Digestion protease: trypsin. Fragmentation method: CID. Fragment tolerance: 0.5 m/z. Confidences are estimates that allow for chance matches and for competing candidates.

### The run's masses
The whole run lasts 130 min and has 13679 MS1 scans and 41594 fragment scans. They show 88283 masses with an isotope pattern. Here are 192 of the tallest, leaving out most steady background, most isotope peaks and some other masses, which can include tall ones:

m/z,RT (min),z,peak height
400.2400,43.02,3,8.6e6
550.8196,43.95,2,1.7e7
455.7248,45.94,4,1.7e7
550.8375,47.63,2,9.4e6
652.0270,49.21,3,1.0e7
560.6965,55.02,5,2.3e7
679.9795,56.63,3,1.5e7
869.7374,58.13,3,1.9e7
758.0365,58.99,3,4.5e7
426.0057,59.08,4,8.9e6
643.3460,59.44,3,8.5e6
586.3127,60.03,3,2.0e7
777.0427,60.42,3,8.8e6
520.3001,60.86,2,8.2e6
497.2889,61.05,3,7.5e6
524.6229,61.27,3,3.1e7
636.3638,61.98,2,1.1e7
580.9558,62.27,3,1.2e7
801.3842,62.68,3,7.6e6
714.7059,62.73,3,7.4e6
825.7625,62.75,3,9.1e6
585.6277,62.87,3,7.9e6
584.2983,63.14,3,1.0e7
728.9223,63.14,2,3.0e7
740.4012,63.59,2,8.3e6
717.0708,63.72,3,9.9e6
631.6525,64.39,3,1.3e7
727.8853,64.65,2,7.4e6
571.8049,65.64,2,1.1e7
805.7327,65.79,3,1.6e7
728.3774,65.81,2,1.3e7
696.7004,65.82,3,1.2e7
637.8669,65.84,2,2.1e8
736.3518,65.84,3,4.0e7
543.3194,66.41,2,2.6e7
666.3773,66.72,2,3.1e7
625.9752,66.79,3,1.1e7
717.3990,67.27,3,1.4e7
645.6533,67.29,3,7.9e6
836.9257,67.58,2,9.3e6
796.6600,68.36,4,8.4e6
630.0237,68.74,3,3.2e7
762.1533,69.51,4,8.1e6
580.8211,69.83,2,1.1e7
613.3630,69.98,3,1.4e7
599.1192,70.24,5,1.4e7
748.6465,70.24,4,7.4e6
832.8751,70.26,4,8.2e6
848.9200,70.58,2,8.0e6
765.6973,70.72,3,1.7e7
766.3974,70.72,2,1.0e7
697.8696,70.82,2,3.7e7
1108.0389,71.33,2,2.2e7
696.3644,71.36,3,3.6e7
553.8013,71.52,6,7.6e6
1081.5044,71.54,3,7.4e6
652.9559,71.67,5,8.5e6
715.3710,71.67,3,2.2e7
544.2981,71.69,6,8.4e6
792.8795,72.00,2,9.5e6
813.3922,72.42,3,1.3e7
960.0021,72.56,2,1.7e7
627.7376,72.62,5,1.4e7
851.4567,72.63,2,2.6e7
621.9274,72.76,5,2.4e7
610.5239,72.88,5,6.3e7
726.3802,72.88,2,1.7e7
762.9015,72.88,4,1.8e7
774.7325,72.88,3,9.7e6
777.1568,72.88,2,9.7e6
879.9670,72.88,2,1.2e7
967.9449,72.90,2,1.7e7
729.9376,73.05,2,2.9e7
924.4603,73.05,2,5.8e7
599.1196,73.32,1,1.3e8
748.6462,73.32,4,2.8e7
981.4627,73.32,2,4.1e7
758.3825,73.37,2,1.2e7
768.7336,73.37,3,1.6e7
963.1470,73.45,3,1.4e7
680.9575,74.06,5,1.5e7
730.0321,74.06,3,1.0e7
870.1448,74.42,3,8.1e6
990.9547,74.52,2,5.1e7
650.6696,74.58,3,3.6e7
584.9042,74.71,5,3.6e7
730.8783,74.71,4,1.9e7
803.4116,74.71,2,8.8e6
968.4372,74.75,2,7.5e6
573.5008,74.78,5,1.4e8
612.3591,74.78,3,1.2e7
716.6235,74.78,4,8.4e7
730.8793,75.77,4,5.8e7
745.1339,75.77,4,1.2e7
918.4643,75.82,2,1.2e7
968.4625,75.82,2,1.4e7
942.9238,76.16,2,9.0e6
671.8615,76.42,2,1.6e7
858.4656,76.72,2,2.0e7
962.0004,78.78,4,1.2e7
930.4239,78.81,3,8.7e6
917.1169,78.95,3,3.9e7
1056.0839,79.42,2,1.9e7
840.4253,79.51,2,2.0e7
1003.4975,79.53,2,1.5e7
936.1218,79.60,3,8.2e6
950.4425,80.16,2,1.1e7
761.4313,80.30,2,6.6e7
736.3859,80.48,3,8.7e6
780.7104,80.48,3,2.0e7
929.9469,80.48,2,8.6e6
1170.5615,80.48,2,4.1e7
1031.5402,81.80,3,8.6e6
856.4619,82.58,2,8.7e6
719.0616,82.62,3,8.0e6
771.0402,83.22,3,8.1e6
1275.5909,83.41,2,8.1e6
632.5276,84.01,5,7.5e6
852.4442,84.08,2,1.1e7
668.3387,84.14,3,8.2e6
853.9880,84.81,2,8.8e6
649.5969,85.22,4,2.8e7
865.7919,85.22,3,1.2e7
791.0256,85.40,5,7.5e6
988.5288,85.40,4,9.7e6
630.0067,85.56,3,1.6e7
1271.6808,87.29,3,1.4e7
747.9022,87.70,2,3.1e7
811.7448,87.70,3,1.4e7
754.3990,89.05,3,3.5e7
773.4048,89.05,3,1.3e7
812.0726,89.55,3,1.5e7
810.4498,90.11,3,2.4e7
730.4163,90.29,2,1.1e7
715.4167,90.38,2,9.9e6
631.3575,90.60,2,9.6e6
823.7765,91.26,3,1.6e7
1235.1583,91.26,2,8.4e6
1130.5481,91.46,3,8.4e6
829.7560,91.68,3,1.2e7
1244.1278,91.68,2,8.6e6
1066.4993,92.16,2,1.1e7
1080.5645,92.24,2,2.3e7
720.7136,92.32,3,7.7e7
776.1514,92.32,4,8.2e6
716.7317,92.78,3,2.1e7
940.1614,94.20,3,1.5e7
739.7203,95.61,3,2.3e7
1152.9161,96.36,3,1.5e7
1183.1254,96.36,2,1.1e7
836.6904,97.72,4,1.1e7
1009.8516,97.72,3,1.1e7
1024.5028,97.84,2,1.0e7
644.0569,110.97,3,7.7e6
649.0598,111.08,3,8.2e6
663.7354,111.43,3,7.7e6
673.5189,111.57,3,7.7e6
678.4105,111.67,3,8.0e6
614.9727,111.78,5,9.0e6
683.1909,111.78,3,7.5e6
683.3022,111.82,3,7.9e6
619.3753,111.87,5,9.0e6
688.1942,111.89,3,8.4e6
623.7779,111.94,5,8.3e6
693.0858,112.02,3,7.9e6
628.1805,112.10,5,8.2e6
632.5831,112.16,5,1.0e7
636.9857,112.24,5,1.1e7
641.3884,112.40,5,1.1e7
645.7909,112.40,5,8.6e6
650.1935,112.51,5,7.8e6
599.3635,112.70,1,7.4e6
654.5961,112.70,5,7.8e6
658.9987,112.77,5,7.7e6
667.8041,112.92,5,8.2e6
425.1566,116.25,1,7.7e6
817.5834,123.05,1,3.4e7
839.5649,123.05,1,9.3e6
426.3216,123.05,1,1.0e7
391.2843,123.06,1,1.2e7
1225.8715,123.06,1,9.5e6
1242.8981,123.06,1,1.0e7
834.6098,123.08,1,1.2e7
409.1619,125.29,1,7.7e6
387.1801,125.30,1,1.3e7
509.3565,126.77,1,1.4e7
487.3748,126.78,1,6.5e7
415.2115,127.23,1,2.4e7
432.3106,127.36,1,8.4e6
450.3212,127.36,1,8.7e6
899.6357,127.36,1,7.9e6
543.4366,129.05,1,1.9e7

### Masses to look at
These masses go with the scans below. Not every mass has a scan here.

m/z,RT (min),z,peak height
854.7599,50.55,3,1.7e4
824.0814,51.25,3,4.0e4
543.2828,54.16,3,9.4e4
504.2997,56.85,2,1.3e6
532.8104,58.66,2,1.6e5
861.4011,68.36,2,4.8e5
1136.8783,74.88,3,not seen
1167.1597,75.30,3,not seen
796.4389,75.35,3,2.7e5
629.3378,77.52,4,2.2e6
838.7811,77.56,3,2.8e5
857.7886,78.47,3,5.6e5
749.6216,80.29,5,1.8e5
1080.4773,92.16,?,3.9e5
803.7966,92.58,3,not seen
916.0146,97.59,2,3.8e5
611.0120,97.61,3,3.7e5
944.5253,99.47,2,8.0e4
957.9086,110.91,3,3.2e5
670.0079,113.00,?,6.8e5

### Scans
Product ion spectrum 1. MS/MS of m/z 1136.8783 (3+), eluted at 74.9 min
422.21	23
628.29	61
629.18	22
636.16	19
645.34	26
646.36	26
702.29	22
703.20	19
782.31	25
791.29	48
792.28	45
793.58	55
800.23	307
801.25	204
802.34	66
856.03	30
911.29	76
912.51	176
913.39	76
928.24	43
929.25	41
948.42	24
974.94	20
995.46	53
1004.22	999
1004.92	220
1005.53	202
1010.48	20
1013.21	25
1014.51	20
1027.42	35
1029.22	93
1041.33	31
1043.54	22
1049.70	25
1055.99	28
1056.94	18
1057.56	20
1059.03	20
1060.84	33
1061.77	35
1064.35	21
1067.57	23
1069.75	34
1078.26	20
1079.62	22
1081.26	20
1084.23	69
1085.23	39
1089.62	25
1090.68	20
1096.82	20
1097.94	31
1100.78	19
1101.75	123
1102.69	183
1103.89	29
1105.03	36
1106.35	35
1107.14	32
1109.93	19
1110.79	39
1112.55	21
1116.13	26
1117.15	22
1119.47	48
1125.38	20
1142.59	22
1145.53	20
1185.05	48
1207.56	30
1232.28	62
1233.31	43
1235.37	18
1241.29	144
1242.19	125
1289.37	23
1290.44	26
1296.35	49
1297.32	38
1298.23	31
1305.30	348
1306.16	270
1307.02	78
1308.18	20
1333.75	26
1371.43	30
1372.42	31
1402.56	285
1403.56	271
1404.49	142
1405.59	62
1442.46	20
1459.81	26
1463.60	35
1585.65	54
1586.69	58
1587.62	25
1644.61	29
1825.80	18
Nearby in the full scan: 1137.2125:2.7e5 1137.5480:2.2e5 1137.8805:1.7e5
ID: LGEHAC(cam)PFTFEIPPNLPC(cam)SVTLQPGPEDTGK
Confidence: 99%
Annotation: y6-H2O at 628.29; y8-H2O at 782.31; y8 at 800.23; y8 M+1 at 801.25; b15++ at 856.03; y9-NH3 at 911.29; b16++ or b8 at 912.51; y9 at 928.24; y19++ at 1004.22; y10 at 1041.33; b22++ at 1241.29; b11 at 1289.37; b23++ at 1305.30; b12 at 1402.56; b12 M+1 at 1403.56; y15 at 1585.65; y15 M+1 at 1586.69

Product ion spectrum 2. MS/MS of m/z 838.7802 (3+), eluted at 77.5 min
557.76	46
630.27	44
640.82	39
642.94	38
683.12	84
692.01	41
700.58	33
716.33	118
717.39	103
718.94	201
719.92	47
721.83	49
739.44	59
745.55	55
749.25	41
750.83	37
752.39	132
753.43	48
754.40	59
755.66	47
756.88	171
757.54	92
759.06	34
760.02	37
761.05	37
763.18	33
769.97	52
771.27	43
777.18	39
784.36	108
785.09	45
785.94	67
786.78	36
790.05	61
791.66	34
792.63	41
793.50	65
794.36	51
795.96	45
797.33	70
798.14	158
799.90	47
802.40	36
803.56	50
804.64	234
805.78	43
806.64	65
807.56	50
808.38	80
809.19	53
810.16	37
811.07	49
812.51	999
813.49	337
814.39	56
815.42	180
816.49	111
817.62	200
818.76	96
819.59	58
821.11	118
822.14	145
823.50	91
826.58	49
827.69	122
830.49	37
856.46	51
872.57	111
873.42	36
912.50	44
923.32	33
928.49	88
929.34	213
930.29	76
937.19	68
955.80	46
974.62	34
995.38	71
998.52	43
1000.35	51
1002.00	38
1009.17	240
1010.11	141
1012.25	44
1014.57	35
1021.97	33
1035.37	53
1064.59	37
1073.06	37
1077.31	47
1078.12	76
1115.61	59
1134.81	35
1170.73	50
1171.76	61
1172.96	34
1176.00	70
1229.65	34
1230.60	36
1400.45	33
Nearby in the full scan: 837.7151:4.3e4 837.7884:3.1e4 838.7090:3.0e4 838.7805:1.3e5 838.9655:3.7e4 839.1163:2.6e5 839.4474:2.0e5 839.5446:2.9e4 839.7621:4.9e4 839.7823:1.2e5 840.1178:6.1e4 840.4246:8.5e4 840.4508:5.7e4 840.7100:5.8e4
ID: VFNHC(cam)LTGSGVIDWLVSNKLVR
Confidence: 99%
Annotation: y6 at 716.33; y19+++ at 718.94; y20+++ at 756.88; b6 at 771.27; y14-H2O++ at 784.36; y7 at 815.42; y7 M+1 at 816.49; y15++ at 822.14; y16++ at 872.57; y8 at 928.49; b8 at 929.34; b8 M+1 at 930.29; y18++ at 1009.17; y10 at 1229.65

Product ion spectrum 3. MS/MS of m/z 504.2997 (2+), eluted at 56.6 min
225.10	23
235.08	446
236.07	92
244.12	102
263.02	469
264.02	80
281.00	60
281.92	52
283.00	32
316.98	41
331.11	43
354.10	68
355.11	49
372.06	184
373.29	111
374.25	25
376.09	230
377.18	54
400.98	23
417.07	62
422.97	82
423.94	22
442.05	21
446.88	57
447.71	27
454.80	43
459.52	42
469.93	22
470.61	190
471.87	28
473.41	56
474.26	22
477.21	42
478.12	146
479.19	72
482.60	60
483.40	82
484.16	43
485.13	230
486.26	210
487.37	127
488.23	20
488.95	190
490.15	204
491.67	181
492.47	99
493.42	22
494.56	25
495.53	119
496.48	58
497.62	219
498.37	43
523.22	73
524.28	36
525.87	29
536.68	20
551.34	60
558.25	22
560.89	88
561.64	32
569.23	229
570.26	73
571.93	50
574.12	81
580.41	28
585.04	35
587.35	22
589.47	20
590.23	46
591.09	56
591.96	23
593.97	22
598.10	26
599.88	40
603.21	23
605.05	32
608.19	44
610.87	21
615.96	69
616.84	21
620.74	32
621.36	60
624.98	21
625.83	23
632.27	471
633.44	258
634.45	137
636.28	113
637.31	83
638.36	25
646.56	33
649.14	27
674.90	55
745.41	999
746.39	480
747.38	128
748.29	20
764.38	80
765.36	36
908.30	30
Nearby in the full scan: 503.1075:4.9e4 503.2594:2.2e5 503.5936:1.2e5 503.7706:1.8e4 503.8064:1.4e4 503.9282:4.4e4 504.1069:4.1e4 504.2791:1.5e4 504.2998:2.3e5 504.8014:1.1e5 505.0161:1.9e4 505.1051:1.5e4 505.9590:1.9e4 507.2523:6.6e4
ID: VYLFLQPK
Confidence: 99%
Annotation: a2 at 235.08; y2 at 244.12; b2 at 263.02; y3-H2O at 354.10; y3 at 372.06; b3 at 376.09; b3 M+1 at 377.18; y4 at 485.13; b4 at 523.22; y5 at 632.27; y5 M+1 at 633.44; b5 at 636.28; y6 at 745.41; y6 M+1 at 746.39; b6 at 764.38; b6 M+1 at 765.36

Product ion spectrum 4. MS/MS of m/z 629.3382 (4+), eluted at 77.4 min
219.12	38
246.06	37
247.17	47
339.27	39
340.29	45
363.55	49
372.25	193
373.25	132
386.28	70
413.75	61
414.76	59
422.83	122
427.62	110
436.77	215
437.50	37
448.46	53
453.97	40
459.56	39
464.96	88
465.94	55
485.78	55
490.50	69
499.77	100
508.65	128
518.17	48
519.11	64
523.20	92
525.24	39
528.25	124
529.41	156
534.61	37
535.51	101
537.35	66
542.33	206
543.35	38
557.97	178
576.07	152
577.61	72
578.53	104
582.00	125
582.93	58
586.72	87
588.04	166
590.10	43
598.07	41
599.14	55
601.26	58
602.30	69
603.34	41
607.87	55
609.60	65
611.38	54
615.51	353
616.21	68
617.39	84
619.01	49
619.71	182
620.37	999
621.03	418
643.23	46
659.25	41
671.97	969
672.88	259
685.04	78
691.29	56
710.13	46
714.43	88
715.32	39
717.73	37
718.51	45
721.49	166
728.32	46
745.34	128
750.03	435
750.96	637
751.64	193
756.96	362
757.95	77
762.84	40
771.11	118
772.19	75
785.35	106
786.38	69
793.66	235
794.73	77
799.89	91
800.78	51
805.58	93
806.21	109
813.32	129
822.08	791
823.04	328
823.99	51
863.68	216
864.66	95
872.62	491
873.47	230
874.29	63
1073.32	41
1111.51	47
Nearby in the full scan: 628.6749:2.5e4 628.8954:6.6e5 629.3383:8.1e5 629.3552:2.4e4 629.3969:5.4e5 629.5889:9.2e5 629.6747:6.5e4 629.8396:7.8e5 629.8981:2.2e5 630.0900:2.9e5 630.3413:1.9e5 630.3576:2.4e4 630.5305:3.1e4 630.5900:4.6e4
The same neutral mass as scan 2, at another charge and at about the same time. Recurring here: scan 2's y15++, y16++ and y20+++.
ID: VFNHC(cam)LTGSGVIDWLVSNKLVR
Confidence: 99%
Annotation: a2 at 219.12; b2 at 247.17; b7++ at 436.77; b9++ at 508.65; y14+++ at 529.41; y9++ at 557.97; b11++ at 586.72; y10++ at 615.51; y11++ at 671.97; y12++ at 721.49; y13++ at 750.03; y20+++ at 756.96; y14++ at 793.66; y15++ at 822.08; y16-H2O++ at 863.68; y16++ at 872.62

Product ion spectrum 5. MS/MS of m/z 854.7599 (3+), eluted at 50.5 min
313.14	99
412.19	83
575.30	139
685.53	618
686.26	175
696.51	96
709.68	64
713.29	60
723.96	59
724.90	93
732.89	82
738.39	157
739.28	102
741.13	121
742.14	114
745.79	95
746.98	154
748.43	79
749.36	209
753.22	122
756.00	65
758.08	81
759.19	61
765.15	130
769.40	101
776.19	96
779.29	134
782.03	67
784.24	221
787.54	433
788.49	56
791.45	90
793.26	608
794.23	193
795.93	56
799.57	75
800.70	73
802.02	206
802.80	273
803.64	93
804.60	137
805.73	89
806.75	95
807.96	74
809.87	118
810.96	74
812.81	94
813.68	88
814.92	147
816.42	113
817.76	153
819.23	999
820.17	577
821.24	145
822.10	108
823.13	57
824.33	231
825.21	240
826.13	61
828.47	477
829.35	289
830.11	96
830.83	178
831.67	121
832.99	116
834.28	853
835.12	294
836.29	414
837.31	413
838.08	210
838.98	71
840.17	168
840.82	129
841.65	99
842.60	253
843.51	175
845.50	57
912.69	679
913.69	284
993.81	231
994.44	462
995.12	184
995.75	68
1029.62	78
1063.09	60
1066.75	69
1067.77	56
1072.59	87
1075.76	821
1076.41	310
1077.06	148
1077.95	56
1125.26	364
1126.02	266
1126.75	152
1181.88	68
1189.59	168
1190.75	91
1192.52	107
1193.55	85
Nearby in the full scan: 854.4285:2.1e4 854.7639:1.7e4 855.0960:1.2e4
ID: AIQVYYN(deam)PDQPPKPGMIDSATQK
Confidence: 55%
Also possible: AIQVYYNPDQPPKPGMIDSATQK as its M+1 isotope, 15%
Annotation, assuming the first: b3 at 313.14; b4 at 412.19; b5 at 575.30; y13++ at 685.53; b6 at 738.39; y14++ or b13-H2O++ at 749.36; y15++ or b14++ at 806.75; y17++ at 912.69; y18++ at 994.44; y10-H2O at 1029.62; y19++ at 1075.76; y20++ at 1125.26; y21++ at 1189.59

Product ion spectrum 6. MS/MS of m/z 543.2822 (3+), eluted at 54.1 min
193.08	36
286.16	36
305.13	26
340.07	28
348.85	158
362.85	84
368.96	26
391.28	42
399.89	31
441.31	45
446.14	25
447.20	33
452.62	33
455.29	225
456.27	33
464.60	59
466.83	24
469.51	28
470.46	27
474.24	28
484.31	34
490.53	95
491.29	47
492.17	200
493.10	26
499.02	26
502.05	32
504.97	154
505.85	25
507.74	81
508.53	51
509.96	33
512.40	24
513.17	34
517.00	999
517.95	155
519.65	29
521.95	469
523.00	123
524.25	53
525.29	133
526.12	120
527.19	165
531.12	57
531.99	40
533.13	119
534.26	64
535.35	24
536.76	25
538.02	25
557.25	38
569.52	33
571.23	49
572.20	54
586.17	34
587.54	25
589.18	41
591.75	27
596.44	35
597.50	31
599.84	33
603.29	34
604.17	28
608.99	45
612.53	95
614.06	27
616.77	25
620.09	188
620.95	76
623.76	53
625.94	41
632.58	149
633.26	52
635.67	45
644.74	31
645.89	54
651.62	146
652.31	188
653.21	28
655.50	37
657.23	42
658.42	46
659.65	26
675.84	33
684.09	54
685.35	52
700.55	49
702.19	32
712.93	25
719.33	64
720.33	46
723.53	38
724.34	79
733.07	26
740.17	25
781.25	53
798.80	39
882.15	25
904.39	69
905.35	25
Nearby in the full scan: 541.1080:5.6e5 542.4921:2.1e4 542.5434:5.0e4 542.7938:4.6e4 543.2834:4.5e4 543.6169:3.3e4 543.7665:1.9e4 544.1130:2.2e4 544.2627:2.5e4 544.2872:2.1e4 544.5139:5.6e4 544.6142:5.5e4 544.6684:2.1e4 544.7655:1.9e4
ID: (cam)-IRNPWGQVEWTGK
Confidence: 65%
Annotation: y3 at 305.13; b5++ at 362.85; b3 at 441.31; b7++ at 455.29; b8++ at 504.97; y5 at 620.09; y5 M+1 at 620.95; y11++ at 651.62; y6 at 719.33; b5 at 724.34; y8 at 904.39; y8 M+1 at 905.35

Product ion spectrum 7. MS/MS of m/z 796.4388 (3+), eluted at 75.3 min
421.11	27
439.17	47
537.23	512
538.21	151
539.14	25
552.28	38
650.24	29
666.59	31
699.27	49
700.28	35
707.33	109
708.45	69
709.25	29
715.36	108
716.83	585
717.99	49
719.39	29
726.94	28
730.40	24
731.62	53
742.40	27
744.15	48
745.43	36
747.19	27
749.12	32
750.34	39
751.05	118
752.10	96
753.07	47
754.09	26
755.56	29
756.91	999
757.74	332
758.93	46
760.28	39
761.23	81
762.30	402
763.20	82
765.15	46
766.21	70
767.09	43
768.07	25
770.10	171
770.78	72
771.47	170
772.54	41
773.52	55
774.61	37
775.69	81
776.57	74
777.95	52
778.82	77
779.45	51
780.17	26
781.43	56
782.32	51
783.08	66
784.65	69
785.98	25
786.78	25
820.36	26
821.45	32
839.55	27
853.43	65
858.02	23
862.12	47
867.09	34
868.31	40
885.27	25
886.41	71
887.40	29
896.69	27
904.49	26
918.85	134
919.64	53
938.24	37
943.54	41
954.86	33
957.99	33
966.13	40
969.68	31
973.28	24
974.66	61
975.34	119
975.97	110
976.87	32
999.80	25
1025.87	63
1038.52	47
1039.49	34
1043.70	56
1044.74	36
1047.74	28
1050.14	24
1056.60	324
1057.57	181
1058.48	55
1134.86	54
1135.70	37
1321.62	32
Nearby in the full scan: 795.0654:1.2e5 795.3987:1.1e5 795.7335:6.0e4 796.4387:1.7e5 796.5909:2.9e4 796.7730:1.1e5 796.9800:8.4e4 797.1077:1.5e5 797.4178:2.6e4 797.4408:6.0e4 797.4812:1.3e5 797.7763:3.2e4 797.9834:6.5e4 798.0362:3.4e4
ID: GTIPIKYPPVTTFSGYLLYRT
Confidence: 99%
Annotation: y3 at 439.17; y4 at 552.28; b20+++ at 756.91; b15-H2O++ or y20-H2O+++ at 771.47; b7 at 773.52; b17++ at 918.85; b18++ at 975.34; b19++ at 1056.60; y11 at 1321.62

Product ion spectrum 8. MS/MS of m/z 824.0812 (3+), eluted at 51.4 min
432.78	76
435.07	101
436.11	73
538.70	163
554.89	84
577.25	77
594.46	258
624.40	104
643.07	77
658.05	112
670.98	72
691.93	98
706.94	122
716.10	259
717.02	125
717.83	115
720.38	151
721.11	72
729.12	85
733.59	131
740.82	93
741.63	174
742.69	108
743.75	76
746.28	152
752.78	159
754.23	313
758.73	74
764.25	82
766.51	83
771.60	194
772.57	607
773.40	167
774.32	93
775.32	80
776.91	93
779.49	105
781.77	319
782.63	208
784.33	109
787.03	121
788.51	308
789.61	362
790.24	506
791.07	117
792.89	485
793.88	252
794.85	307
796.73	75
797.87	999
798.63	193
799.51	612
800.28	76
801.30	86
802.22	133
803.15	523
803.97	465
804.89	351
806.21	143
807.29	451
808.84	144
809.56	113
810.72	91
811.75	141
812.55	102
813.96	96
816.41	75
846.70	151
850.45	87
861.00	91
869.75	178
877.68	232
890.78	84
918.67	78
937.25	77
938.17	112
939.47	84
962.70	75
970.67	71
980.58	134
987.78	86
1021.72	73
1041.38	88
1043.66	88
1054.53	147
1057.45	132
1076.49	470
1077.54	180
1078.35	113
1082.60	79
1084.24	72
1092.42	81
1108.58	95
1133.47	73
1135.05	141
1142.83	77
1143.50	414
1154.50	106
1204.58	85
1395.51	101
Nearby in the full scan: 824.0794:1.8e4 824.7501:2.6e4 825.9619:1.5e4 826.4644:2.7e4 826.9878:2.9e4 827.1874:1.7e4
ID: (cam)-KGGETSEMYLIQPDTSIKPYR
Confidence: 20%
Also possible: KGGE(cam)TSEMYLIQPDTSIKPYR, 5%; K(cam)GGETSEMYLIQPDTSIKPYR, 5%
Annotation, assuming the first: y7++ at 432.78; y3 at 435.07; b10++ at 577.25; y12++ at 716.10; b7 or b13++ at 746.28; b14-H2O++ at 794.85; y13++ at 797.87; y15-H2O++ at 918.67; y17++ at 1021.72; y9 at 1076.49; y9 M+1 at 1077.54; y20++ at 1143.50; y10 at 1204.58

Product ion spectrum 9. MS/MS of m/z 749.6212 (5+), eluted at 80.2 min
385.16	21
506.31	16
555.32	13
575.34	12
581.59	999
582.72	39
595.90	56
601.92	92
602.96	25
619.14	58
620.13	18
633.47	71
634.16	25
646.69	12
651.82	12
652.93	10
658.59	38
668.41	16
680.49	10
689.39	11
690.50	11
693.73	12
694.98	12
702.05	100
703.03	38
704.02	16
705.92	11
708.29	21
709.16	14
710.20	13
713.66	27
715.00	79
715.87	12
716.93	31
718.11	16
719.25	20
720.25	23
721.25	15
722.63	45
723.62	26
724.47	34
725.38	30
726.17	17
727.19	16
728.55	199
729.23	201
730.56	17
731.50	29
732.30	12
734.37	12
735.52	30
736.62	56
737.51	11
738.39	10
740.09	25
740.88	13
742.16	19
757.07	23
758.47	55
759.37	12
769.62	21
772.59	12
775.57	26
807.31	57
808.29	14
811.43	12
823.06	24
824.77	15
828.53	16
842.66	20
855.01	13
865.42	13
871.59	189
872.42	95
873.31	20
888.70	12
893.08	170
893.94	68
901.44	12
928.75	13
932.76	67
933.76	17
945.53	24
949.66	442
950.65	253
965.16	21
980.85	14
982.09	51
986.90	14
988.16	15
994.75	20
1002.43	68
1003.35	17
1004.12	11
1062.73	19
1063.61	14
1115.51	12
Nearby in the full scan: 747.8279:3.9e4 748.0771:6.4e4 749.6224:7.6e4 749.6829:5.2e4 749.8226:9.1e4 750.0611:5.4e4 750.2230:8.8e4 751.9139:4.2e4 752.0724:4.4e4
ID: none found

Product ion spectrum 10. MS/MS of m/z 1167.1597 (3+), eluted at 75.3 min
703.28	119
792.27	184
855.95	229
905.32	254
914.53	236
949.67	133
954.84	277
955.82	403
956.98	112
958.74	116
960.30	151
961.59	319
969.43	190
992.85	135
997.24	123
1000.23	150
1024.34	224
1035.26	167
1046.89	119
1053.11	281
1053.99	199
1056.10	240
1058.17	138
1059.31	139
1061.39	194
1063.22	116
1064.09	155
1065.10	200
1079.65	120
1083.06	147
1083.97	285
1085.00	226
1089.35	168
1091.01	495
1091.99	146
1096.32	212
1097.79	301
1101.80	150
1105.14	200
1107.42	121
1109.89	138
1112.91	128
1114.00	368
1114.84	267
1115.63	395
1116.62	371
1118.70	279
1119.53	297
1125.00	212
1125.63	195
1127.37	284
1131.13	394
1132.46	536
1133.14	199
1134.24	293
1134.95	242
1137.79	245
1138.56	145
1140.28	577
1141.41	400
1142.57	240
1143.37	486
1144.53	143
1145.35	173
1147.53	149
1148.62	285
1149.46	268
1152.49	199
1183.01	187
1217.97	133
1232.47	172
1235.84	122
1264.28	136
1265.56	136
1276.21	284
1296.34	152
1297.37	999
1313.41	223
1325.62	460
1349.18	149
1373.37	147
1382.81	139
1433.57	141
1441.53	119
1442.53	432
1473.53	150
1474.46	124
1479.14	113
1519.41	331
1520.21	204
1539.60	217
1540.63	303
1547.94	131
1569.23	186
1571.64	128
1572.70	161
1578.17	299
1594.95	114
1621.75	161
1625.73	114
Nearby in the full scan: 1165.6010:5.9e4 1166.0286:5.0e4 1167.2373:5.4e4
ID: unidentified

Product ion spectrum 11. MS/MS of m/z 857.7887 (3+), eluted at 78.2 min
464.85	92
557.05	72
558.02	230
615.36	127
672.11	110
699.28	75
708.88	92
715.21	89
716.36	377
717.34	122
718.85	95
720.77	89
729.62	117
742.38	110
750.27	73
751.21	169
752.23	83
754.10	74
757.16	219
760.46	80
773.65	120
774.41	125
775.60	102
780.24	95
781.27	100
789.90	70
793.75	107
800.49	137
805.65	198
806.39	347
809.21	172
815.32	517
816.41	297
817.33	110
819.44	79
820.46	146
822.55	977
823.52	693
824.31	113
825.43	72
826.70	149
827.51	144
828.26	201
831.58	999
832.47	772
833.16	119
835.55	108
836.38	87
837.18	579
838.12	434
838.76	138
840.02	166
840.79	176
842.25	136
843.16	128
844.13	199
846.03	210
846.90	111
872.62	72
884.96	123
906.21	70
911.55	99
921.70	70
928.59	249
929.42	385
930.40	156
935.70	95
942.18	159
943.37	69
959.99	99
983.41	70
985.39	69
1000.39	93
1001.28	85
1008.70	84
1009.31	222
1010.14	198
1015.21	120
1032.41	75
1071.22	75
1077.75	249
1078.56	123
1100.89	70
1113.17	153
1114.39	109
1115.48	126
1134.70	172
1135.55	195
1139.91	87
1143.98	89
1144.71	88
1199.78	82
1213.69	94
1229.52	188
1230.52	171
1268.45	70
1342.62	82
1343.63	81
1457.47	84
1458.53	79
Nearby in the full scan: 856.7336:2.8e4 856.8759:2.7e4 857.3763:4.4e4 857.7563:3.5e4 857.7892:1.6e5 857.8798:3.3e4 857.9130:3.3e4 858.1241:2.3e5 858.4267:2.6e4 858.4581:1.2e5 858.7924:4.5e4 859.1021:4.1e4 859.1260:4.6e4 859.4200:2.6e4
Relative to scan 2, this peptide measures about 57.03 Da heavier. The peaks in common include scan 2's y6, y7, y16++ and y18++. Moved by the same mass: scan 2's b6 to 828.26.
ID: (cam)-VFNHC(cam)LTGSGVIDWLVSNKLVR
Confidence: 65%
Annotation: b11++ or y10++ at 615.36; y11++ or b12++ at 672.11; y6-NH3 at 699.28; b5 at 715.21; y6 at 716.36; y6 M+1 at 717.34; y13++ at 750.27; y7 at 815.32; y7 M+1 at 816.41; b14++ at 822.55; b6 at 828.26; y16++ at 872.62; y8 or b16++ at 928.59; b7 or y17++ at 929.42; y18++ at 1009.31; y19++ at 1077.75; y20++ at 1134.70; b11 or y10 at 1229.52; b12 or y11 at 1342.62; b13 at 1457.47; b13 M+1 at 1458.53

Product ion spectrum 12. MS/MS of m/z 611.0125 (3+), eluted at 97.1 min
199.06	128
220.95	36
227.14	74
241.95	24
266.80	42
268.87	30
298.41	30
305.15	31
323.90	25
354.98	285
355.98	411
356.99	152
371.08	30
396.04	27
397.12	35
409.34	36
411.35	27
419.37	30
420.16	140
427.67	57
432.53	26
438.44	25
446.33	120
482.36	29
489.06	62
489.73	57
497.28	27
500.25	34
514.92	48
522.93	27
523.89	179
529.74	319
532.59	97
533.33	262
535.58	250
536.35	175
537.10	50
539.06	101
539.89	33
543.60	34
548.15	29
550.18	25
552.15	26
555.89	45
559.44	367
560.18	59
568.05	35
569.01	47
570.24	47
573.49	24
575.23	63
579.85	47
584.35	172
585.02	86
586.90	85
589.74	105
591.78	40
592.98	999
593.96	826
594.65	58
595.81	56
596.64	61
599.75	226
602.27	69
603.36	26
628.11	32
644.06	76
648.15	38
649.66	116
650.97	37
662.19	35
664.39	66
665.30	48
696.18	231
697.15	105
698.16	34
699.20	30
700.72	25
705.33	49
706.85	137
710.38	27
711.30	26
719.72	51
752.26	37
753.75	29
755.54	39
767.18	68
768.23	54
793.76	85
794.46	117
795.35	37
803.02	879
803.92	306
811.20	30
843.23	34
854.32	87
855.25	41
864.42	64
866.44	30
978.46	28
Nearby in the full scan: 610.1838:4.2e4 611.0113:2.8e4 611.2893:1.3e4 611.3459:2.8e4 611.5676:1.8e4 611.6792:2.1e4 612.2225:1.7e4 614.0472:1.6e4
ID: LLPVLQEALSAYLDSAK
Confidence: 99%
Annotation: a2 at 199.06; b2 at 227.14; y3 at 305.15; y4 at 420.16; b10-H2O++ at 523.89; b10++ at 532.59; y5 at 533.33; b11-H2O++ at 559.44; y11++ at 584.35; b12++ at 649.66; b6 at 664.39; y6 at 696.18; y6 M+1 at 697.15; b13++ at 706.85; y15++ at 803.02; y8 at 854.32; y8 M+1 at 855.25; b8 at 864.42

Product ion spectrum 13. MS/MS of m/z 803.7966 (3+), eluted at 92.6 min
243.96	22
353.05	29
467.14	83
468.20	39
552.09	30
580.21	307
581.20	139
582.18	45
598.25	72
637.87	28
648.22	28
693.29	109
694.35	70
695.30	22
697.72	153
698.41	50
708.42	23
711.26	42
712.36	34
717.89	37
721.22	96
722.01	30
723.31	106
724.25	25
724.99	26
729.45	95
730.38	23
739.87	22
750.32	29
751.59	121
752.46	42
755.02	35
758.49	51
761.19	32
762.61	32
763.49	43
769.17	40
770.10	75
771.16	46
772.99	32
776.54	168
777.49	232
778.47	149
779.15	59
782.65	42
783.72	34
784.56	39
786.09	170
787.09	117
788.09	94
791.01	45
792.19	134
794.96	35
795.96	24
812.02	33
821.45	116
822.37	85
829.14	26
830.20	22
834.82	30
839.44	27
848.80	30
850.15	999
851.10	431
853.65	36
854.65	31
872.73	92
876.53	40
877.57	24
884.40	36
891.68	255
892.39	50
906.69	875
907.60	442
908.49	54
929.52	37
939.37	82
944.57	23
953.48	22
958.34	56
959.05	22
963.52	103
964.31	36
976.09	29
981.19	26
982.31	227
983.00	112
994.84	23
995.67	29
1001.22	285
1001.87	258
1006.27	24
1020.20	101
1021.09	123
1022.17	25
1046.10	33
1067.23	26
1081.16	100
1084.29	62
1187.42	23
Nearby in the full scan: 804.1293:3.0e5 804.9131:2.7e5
ID: ELQNLIGAINQLNVLTKE(cam)LTK
Confidence: 40%
Also possible: ELQNLIGAINQLNVLTK(cam)ELTK, 30%
Annotation, assuming the first: b4-H2O at 467.14; b5-H2O at 580.21; b5-H2O M+1 at 581.20; b5 at 598.25; b6-H2O at 693.29; y19+++ at 723.31; y12++ at 729.45; y6 at 776.54; y13++ at 786.09; y14++ or b8-H2O at 821.45; b8 at 839.44; y15++ at 850.15; y16++ at 906.69; y17++ at 963.52; y18++ at 1020.20

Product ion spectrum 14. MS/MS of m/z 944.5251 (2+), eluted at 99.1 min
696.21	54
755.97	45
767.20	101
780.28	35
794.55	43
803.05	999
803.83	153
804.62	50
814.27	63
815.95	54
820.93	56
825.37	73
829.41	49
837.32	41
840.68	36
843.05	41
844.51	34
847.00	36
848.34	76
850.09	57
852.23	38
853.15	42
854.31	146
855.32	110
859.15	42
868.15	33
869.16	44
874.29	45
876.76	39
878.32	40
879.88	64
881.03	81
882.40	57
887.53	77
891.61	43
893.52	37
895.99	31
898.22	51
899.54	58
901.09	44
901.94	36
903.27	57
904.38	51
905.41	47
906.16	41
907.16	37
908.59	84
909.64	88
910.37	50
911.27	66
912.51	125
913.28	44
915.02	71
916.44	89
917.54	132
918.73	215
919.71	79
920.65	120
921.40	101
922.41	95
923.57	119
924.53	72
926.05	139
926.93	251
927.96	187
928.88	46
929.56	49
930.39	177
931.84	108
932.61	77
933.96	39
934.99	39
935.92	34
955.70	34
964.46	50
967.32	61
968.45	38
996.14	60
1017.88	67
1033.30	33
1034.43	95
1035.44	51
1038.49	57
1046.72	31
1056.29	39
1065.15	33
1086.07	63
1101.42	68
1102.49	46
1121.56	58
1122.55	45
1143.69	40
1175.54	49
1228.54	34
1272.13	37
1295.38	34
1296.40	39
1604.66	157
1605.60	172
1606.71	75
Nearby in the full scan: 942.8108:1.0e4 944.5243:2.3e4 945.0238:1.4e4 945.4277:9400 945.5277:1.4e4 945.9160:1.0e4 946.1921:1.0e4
Compared with scan 12, the neutral mass is about 57.02 Da heavier. The peaks in common include that scan's y6, y8 and y15++. Moved by the same mass: that scan's b8 to 921.40.
ID: (cam)-LLPVLQEALSAYLDSAK
Confidence: 75%
Annotation: y6 at 696.21; y7 at 767.20; y15++ at 803.05; y8 at 854.31; b8 at 921.40; y9 at 967.32; y9 M+1 at 968.45; b9 at 1034.43; b9 M+1 at 1035.44; b10 at 1121.56; b10 M+1 at 1122.55; b11-NH3 at 1175.54; y15 at 1604.66; y15 M+1 at 1605.60

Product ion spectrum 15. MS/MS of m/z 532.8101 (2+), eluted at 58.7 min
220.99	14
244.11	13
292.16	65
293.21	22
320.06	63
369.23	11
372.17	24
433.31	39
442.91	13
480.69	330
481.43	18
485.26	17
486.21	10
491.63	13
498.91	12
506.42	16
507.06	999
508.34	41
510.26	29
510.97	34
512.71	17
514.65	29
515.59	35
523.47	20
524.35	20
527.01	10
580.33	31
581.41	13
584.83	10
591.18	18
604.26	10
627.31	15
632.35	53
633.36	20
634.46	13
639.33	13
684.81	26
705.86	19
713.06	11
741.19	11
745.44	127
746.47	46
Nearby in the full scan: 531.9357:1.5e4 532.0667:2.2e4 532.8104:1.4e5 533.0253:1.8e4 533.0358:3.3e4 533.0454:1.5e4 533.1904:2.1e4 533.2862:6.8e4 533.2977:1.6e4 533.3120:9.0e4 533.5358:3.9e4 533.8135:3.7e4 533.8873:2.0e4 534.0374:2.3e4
Compared with scan 3, this peptide measures about 57.02 Da heavier. Recurring here: that scan's y3, y5 and y6. Moved by the same mass: that scan's b2 to 320.06, b3 to 433.31, b4 to 580.33.
ID: (cam)-VYLFLQPK
Confidence: 70%
Annotation: a2 at 292.16; b2 at 320.06; y3 at 372.17; b3 at 433.31; b4 at 580.33; b4 M+1 at 581.41; y5 at 632.35; y5 M+1 at 633.36; y6 at 745.44; y6 M+1 at 746.47

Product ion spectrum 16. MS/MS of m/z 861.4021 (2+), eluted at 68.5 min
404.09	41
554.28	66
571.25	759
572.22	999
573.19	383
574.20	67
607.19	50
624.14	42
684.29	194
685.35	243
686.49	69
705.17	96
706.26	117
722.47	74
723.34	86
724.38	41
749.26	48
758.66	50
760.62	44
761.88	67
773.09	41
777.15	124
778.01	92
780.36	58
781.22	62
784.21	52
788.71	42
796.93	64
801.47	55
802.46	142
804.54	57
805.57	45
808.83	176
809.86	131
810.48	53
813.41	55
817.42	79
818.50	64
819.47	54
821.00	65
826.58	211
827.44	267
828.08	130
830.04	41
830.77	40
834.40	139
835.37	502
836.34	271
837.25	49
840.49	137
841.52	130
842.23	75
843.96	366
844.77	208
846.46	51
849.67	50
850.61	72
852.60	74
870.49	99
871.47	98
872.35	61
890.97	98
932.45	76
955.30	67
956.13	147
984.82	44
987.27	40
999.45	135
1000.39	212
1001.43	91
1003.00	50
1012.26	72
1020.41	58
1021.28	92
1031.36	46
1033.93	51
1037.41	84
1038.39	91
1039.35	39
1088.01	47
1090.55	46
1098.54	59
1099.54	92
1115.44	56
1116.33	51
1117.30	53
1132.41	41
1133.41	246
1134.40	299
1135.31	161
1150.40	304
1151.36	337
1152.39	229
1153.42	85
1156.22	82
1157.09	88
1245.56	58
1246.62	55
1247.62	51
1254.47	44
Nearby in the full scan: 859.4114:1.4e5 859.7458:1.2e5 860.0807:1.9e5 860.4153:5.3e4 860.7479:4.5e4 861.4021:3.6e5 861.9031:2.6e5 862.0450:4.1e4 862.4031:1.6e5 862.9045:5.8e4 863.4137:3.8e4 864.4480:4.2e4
ID: NSN(deam)C(cam)FVEWIPNNVK
Confidence: 75%
Also possible: N(deam)SNC(cam)FVEWIPNNVK, 20%
Annotation, assuming the first: y5-NH3 at 554.28; y5 at 571.25; b5-NH3 at 607.19; b5 at 624.14; y6 at 684.29; b6-H2O at 705.17; b6-NH3 at 706.26; b6 at 723.34; b6 M+1 at 724.38; y7 at 870.49; y8 at 999.45; b8-H2O at 1020.41; b8-NH3 at 1021.28; b8 at 1038.39; b8 M+1 at 1039.35; y9 at 1098.54; b9-H2O at 1133.41; b9-NH3 at 1134.40; b9-NH3 M+1 at 1135.31; b9 at 1151.36; b9 M+1 at 1152.39; y10 at 1245.56; y10 M+1 at 1246.62

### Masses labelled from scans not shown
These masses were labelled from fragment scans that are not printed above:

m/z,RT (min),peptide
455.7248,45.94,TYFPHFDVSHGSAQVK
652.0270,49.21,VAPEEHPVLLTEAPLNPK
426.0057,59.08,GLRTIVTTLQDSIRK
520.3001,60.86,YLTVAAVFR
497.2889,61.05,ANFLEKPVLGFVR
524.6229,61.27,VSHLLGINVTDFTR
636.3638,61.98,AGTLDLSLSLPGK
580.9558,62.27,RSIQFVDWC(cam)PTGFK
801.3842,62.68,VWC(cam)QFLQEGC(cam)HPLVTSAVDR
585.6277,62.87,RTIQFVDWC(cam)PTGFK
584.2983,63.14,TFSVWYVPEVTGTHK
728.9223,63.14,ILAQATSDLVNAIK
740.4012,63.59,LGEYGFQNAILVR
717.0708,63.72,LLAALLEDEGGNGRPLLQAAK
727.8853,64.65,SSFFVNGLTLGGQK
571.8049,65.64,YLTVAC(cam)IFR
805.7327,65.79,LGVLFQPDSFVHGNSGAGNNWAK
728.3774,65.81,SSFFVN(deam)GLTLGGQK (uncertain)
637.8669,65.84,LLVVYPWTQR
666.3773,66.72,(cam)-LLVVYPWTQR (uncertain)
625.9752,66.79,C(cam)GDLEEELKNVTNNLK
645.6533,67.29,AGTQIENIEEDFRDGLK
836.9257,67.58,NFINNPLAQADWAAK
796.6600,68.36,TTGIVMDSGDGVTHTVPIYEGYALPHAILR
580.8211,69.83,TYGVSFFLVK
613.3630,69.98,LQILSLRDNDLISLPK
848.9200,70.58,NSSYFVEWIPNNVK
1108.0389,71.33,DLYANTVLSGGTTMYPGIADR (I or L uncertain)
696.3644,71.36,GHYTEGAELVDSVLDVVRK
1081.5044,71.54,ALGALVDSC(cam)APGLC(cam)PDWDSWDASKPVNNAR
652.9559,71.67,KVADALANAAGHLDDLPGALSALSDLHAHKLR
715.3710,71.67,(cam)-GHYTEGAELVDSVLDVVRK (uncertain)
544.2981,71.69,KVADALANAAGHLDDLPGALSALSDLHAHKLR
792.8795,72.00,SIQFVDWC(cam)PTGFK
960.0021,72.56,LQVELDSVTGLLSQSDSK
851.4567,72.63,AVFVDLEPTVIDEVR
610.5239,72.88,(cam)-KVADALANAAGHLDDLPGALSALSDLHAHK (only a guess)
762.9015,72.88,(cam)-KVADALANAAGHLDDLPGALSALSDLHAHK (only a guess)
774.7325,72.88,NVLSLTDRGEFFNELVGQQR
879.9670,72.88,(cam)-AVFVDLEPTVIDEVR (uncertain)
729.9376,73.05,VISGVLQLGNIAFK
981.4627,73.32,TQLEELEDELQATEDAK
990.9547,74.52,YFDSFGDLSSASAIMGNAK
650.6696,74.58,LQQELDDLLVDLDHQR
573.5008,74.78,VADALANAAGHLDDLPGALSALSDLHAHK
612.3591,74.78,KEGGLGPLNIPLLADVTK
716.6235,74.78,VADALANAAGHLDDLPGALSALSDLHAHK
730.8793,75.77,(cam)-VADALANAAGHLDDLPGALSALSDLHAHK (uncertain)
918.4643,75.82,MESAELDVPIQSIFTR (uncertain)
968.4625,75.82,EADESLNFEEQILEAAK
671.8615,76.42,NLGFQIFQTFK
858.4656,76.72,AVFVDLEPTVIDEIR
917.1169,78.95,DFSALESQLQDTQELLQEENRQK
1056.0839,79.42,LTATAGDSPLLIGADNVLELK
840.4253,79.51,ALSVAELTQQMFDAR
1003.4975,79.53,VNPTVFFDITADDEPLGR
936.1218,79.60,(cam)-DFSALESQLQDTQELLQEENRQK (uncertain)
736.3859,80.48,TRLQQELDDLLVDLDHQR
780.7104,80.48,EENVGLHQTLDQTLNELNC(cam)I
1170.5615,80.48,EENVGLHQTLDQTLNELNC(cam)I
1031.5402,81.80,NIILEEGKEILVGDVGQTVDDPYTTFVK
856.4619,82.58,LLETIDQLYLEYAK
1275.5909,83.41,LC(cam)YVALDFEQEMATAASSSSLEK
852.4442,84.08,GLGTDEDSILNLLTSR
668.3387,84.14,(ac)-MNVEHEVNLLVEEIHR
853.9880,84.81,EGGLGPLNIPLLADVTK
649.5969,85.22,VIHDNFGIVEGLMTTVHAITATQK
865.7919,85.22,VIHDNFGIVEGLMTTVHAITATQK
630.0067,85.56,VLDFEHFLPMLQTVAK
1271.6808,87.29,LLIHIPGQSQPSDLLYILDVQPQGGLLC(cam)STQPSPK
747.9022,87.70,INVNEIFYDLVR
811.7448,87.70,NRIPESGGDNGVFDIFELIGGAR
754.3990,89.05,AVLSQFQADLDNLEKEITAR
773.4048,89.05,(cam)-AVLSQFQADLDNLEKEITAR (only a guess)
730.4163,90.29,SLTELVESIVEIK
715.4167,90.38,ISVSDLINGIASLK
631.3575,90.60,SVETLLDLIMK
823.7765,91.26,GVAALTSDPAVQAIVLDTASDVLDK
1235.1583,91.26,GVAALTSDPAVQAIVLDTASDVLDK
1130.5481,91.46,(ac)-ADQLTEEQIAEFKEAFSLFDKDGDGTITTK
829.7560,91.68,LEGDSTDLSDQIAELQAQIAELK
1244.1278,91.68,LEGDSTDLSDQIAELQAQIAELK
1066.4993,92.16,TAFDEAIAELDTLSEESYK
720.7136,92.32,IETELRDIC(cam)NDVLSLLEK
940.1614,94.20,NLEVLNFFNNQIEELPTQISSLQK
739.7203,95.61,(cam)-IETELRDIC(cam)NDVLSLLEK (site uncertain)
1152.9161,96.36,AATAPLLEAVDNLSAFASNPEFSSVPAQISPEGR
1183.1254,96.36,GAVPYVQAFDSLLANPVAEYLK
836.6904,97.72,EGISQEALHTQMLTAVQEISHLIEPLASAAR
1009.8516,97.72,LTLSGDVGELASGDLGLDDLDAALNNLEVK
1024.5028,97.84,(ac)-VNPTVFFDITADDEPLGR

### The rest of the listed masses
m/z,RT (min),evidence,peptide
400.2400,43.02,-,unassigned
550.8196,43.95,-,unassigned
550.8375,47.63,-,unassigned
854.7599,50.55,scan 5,AIQVYYN(deam)PDQPPKPGMIDSATQK (uncertain)
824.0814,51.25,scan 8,(cam)-KGGETSEMYLIQPDTSIKPYR (only a guess)
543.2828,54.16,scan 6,(cam)-IRNPWGQVEWTGK (uncertain)
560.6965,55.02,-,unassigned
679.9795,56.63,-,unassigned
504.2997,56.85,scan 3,VYLFLQPK
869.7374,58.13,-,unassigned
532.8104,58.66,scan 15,(cam)-VYLFLQPK (uncertain)
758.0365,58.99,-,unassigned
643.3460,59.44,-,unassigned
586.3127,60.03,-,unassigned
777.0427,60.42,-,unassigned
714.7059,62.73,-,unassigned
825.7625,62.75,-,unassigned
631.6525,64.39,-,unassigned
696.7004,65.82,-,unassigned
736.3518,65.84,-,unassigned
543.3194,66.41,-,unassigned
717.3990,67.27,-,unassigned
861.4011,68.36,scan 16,NSN(deam)C(cam)FVEWIPNNVK (site uncertain)
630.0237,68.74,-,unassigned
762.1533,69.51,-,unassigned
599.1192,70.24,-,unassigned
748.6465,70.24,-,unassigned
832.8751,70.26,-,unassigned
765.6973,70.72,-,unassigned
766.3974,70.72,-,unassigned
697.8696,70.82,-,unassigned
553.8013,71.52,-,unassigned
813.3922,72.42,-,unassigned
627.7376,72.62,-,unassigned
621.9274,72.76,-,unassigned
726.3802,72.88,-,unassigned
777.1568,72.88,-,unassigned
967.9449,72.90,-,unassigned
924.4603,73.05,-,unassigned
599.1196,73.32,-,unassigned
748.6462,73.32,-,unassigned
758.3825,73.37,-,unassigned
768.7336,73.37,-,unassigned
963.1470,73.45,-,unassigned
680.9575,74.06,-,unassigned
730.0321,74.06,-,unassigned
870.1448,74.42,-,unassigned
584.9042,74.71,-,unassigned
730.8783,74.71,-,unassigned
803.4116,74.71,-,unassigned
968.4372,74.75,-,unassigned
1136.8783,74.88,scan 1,LGEHAC(cam)PFTFEIPPNLPC(cam)SVTLQPGPEDTGK
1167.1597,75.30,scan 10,unassigned
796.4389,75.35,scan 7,GTIPIKYPPVTTFSGYLLYRT
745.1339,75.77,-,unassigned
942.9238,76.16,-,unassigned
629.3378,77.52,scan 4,VFNHC(cam)LTGSGVIDWLVSNKLVR
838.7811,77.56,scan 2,VFNHC(cam)LTGSGVIDWLVSNKLVR
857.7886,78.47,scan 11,(cam)-VFNHC(cam)LTGSGVIDWLVSNKLVR (uncertain)
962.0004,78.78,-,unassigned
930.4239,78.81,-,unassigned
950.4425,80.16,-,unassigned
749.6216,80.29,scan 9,unassigned
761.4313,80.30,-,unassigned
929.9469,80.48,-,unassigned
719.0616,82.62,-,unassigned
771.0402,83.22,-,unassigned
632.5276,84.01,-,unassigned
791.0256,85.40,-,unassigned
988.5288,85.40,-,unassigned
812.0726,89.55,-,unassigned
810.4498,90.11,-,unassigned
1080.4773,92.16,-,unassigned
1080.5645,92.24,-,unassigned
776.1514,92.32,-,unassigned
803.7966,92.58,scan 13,ELQNLIGAINQLNVLTKE(cam)LTK (only a guess)
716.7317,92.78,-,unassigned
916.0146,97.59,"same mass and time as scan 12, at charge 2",LLPVLQEALSAYLDSAK
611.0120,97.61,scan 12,LLPVLQEALSAYLDSAK
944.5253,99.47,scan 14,(cam)-LLPVLQEALSAYLDSAK (uncertain)
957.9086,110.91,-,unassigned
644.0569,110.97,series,"probably a PEG-type polymer or detergent, one of a series 44.026 Da apart in neutral mass"
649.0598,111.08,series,"probably a PEG-type polymer or detergent, one of a series 44.026 Da apart in neutral mass"
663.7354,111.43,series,"probably a PEG-type polymer or detergent, one of a series 44.026 Da apart in neutral mass"
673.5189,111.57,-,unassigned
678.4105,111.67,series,"probably a PEG-type polymer or detergent, one of a series 44.026 Da apart in neutral mass"
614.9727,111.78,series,"probably a PEG-type polymer or detergent, one of a series 44.026 Da apart in neutral mass"
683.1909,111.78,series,"probably a PEG-type polymer or detergent, one of a series 44.026 Da apart in neutral mass"
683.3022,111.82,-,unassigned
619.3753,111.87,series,"probably a PEG-type polymer or detergent, one of a series 44.026 Da apart in neutral mass"
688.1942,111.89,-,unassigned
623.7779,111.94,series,"probably a PEG-type polymer or detergent, one of a series 44.026 Da apart in neutral mass"
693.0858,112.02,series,"probably a PEG-type polymer or detergent, one of a series 44.026 Da apart in neutral mass"
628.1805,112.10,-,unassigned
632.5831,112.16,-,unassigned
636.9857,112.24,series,"probably a PEG-type polymer or detergent, one of a series 44.026 Da apart in neutral mass"
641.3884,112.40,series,"probably a PEG-type polymer or detergent, one of a series 44.026 Da apart in neutral mass"
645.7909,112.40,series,"probably a PEG-type polymer or detergent, one of a series 44.026 Da apart in neutral mass"
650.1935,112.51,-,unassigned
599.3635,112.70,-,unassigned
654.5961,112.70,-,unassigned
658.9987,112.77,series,"probably a PEG-type polymer or detergent, one of a series 44.026 Da apart in neutral mass"
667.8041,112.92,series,"probably a PEG-type polymer or detergent, one of a series 44.026 Da apart in neutral mass"
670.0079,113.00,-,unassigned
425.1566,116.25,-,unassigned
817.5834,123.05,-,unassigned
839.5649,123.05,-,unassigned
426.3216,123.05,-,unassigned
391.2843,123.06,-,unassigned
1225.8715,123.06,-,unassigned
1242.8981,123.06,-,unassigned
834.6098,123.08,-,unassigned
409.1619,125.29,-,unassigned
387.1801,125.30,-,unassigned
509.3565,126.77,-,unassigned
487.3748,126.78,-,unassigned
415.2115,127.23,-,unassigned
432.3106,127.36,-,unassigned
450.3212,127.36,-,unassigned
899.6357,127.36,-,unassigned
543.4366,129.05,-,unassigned